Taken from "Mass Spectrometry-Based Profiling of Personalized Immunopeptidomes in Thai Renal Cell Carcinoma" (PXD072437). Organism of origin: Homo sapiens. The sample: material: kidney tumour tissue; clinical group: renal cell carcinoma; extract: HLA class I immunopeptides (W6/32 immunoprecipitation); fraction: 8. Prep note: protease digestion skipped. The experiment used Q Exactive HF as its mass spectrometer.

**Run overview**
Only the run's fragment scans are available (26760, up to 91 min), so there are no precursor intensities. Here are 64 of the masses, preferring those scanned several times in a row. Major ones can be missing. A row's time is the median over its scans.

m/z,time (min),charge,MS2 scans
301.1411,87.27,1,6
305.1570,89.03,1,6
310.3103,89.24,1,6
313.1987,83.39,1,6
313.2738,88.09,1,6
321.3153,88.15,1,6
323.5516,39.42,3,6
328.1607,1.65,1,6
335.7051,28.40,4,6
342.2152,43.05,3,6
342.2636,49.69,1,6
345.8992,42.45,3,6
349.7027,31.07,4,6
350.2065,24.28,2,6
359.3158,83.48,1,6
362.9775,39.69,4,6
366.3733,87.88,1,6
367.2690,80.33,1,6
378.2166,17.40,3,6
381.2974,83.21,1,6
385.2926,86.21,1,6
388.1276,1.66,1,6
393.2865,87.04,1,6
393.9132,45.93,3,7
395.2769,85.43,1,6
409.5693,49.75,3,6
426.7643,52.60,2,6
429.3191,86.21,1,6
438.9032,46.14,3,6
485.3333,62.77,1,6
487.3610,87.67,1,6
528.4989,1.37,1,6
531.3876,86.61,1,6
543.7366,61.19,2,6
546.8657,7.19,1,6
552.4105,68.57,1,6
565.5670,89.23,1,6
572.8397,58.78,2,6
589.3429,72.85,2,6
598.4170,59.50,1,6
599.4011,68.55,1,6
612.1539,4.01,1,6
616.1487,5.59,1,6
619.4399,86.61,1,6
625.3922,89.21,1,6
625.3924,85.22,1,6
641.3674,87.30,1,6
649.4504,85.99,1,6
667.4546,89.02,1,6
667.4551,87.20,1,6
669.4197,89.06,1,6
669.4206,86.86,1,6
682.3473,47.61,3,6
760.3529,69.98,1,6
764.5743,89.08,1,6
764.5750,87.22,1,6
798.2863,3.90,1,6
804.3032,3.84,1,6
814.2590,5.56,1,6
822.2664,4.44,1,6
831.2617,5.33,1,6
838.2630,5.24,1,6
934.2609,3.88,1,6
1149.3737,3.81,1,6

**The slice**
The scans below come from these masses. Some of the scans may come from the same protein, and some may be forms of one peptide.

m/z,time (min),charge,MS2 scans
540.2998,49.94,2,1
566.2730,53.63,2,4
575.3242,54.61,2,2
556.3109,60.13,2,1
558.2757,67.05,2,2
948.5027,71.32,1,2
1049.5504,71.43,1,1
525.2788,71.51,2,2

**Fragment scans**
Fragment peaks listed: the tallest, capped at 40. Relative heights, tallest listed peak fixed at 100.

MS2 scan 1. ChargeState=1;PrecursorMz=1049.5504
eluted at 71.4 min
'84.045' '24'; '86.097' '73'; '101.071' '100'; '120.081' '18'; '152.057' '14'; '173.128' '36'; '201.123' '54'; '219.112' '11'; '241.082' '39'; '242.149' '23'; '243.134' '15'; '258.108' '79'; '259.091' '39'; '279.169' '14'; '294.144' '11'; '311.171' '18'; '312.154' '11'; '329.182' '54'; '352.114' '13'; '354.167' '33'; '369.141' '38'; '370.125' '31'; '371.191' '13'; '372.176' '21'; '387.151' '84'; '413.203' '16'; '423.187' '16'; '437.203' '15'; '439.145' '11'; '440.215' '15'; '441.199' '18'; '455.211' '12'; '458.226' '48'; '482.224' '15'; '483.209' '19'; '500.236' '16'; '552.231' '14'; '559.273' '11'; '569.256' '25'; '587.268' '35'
Rank 1: SLQEEIAFL
ID confidence: 0.98
From: Vimentin (VIM, P08670)
Fragment ions: immonium E-H2O = 84.045 | immonium L/I = 86.097 | immonium Q = 101.071 | immonium F = 120.081 | a2 = 173.128 | b2 = 201.123 | y2 = 279.169 | b3 = 329.182 | int EEI-H2O = 354.167 | int QEE-H2O = 369.141 | int LQE = 371.191 | int EEI = 372.176 | int QEE = 387.151 | b4-H2O = 440.215 | b4-NH3 = 441.199 | b4 = 458.226 | int LQEE = 500.236 | a5 = 559.273 | b5-H2O = 569.256 | b5 = 587.268

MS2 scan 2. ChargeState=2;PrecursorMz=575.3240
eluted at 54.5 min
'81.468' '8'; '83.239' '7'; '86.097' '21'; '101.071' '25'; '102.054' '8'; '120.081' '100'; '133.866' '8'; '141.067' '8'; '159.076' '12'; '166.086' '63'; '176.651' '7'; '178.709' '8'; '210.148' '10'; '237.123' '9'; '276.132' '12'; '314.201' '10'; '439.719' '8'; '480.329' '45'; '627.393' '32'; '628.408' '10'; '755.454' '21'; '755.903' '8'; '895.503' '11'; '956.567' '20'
Rank 1: RLPLFQASAF
ID confidence: 0.99
From: Solute carrier family 23 member 1 (SLC23A1, Q9UHI7) (or a close relative)
Fragment ions: immonium L/I = 86.097 | immonium Q = 101.071 | immonium F = 120.081 | int AS-H2O = 141.067 | int AS = 159.076 | y1 = 166.086 | y2 = 237.123 | int FQ = 276.132 | b5++ = 314.201 | b4 = 480.329 | b5 = 627.393 | b6 = 755.454

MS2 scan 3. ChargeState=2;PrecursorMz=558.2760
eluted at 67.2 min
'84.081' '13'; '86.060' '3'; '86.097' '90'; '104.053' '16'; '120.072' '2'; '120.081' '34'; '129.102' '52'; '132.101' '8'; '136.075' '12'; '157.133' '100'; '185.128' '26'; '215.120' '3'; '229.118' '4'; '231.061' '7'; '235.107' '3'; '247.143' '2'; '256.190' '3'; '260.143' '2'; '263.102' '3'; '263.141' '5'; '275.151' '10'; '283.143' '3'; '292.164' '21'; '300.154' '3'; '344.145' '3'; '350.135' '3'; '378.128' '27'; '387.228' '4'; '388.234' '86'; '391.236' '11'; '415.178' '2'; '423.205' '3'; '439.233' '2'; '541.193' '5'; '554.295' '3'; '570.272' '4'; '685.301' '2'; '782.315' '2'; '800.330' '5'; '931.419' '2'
Rank 1: ALDDFYKML
ID confidence: 0.99
From: Protein pelota homolog (PELO, Q9BRX2)
Fragment ions: immonium K-NH3 = 84.081 | immonium L/I = 86.097 | immonium M = 104.053 | immonium F = 120.081 | y1 = 132.101 | immonium Y = 136.075 | a2 = 157.133 | b2 = 185.128 | int LD = 229.118 | int DD = 231.061 | int DF-CO = 235.107 | int KM = 260.143 | int DF = 263.102 | y2 = 263.141 | int YK = 292.164 | b3 = 300.154 | int LDD = 344.145 | int DDF = 378.128 | y3 = 391.236 | b4 = 415.178 | int YKM = 423.205 | int FYK = 439.233 | int DDFY = 541.193 | y4 = 554.295 | int FYKM = 570.272 | y7 = 931.419

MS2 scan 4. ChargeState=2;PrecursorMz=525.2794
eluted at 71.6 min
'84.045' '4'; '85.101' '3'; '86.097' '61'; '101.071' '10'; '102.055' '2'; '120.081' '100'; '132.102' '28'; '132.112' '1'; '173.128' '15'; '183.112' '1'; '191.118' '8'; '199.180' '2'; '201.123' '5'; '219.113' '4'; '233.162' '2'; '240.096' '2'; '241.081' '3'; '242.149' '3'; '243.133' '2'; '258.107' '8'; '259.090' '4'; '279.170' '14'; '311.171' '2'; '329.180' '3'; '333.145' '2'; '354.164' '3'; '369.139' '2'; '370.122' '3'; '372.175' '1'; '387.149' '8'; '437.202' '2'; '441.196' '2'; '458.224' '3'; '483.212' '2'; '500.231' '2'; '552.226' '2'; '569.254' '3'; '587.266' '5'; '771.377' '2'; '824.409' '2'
Same neutral mass as scan 1, in a different charge state and at about the same time. The peaks in common include scan 1's b2, b3, b4, b5 and y2.
Rank 1: SLQEEIAFL
ID confidence: 0.99
From: Vimentin (VIM, P08670)
Fragment ions: immonium E-H2O = 84.045 | immonium L/I = 86.097 | immonium Q = 101.071 | immonium E = 102.055 | immonium F = 120.081 | y1 = 132.102 | a2 = 173.128 | b2-H2O = 183.112 | int AF-CO = 191.118 | b2 = 201.123 | int AF = 219.113 | int QE-H2O = 240.096 | int EE-H2O = 241.081 | int LQ = 242.149 | int EI = 243.133 | int QE = 258.107 | int EE = 259.090 | y2 = 279.170 | b3-H2O = 311.171 | b3 = 329.180 | int EEI-H2O = 354.164 | int QEE-H2O = 369.139 | int EEI = 372.175 | int QEE = 387.149 | b4-NH3 = 441.196 | b4 = 458.224 | int LQEE = 500.231 | b5-H2O = 569.254 | b5 = 587.266

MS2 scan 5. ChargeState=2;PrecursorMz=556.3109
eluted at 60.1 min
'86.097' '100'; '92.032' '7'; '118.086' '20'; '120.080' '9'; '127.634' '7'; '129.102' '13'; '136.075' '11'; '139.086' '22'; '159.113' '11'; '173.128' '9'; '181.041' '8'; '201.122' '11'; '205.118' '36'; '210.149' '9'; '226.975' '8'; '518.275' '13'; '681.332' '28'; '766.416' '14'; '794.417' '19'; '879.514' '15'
Rank 1: FRVDYILSV
ID confidence: 0.99
From: Guanine nucleotide-binding protein G(s) subunit alpha isoforms short (GNAS, P63092)
Fragment ions: immonium L/I = 86.097 | y1 = 118.086 | immonium F = 120.080 | immonium Y = 136.075 | int LS-CO = 173.128 | int LS = 201.122 | y2 = 205.118 | b4 = 518.275 | b5 = 681.332 | b6 = 794.417

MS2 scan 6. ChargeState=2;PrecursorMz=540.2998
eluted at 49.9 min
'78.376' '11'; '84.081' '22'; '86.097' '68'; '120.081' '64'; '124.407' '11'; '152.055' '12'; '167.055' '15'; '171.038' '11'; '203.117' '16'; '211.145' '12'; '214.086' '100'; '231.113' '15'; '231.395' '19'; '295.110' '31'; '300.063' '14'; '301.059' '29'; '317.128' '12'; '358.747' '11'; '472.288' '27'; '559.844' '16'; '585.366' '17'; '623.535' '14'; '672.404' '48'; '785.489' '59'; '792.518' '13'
Rank 1: FM(ox)LSISPRL
ID confidence: 0.95
From: Antigen peptide transporter 2 (TAP2, Q03519)
Fragment ions: immonium L/I = 86.097 | immonium F = 120.081 | b2-CH4SO = 231.113 | b2 = 295.110 | y4 = 472.288 | y5 = 585.366 | y6 = 672.404 | y7 = 785.489

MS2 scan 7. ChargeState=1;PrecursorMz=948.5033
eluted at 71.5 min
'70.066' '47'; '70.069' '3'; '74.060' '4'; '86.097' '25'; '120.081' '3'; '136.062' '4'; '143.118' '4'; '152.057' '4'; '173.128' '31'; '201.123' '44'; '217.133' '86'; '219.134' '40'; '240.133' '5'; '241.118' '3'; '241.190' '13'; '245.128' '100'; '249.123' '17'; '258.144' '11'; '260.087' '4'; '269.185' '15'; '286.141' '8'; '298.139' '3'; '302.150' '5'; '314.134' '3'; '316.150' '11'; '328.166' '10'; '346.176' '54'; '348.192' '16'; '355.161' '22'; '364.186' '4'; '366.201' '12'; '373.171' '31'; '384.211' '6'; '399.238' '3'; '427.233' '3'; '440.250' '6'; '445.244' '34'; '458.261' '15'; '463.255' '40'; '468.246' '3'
Rank 1: SLDGIPFTV
ID confidence: 0.99
From: Lipoma-preferred partner (LPP, Q93052)
Fragment ions: immonium P = 70.066 | immonium T = 74.060 | immonium L/I = 86.097 | immonium F = 120.081 | a2 = 173.128 | b2 = 201.123 | int PF-CO = 217.133 | y2 = 219.134 | int PF = 245.128 | int FT = 249.123 | int LDG = 286.141 | b3 = 316.150 | int PFT-H2O = 328.166 | int PFT = 346.176 | y3-H2O = 348.192 | b4-H2O = 355.161 | y3 = 366.201 | b4 = 373.171 | y4-H2O = 445.244 | y4 = 463.255 | b5-H2O = 468.246

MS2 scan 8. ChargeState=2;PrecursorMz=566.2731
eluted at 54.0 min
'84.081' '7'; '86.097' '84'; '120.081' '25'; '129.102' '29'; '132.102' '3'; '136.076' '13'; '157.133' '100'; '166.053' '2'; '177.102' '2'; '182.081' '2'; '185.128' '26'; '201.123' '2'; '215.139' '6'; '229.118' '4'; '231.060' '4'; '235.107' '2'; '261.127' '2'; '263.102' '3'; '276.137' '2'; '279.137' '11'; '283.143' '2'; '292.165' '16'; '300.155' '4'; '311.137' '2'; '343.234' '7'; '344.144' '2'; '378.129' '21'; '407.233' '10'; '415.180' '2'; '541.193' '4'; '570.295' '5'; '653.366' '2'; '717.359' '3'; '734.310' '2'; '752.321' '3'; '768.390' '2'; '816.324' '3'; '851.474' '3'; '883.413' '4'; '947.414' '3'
Against scan 3, this peptide measures about 15.99 Da heavier. Recurring here: scan 3's b2, b3, b4 and y1. Shifted by that mass: that scan's y2 to 279.137, y3 to 407.233, y4 to 570.295, y7 to 947.414.
Rank 1: ALDDFYKM(ox)L
ID confidence: 0.99
From: Protein pelota homolog (PELO, Q9BRX2)
Fragment ions: immonium K-NH3 = 84.081 | immonium L/I = 86.097 | immonium F = 120.081 | y1 = 132.102 | immonium Y = 136.076 | a2 = 157.133 | b2 = 185.128 | int LD-CO = 201.123 | y2-CH4SO = 215.139 | int LD = 229.118 | int DD = 231.060 | int DF-CO = 235.107 | y2-H2O = 261.127 | int DF = 263.102 | int KM(ox) = 276.137 | y2 = 279.137 | int FY-CO = 283.143 | int YK = 292.165 | b3 = 300.155 | int FY = 311.137 | y3-CH4SO = 343.234 | int LDD = 344.144 | int DDF = 378.129 | y3 = 407.233 | b4 = 415.180 | int DDFY = 541.193 | y4 = 570.295 | y5-CH4SO = 653.366 | y5 = 717.359 | y6-CH4SO = 768.390 | y7-CH4SO = 883.413 | y7 = 947.414

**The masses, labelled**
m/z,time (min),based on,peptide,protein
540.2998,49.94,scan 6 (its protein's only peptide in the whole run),FM(ox)LSISPRL,TAP2 (rests on one peptide)
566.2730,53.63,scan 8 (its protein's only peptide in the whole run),ALDDFYKM(ox)L,PELO (rests on one peptide)
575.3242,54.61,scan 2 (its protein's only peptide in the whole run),RLPLFQASAF,SLC23A1 (or a close relative) (rests on one peptide)
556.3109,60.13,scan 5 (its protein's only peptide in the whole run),FRVDYILSV,GNAS (rests on one peptide)
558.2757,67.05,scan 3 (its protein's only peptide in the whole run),ALDDFYKML,PELO (rests on one peptide)
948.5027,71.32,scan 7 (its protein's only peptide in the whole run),SLDGIPFTV,LPP (rests on one peptide)
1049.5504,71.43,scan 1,SLQEEIAFL,VIM
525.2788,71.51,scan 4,SLQEEIAFL,VIM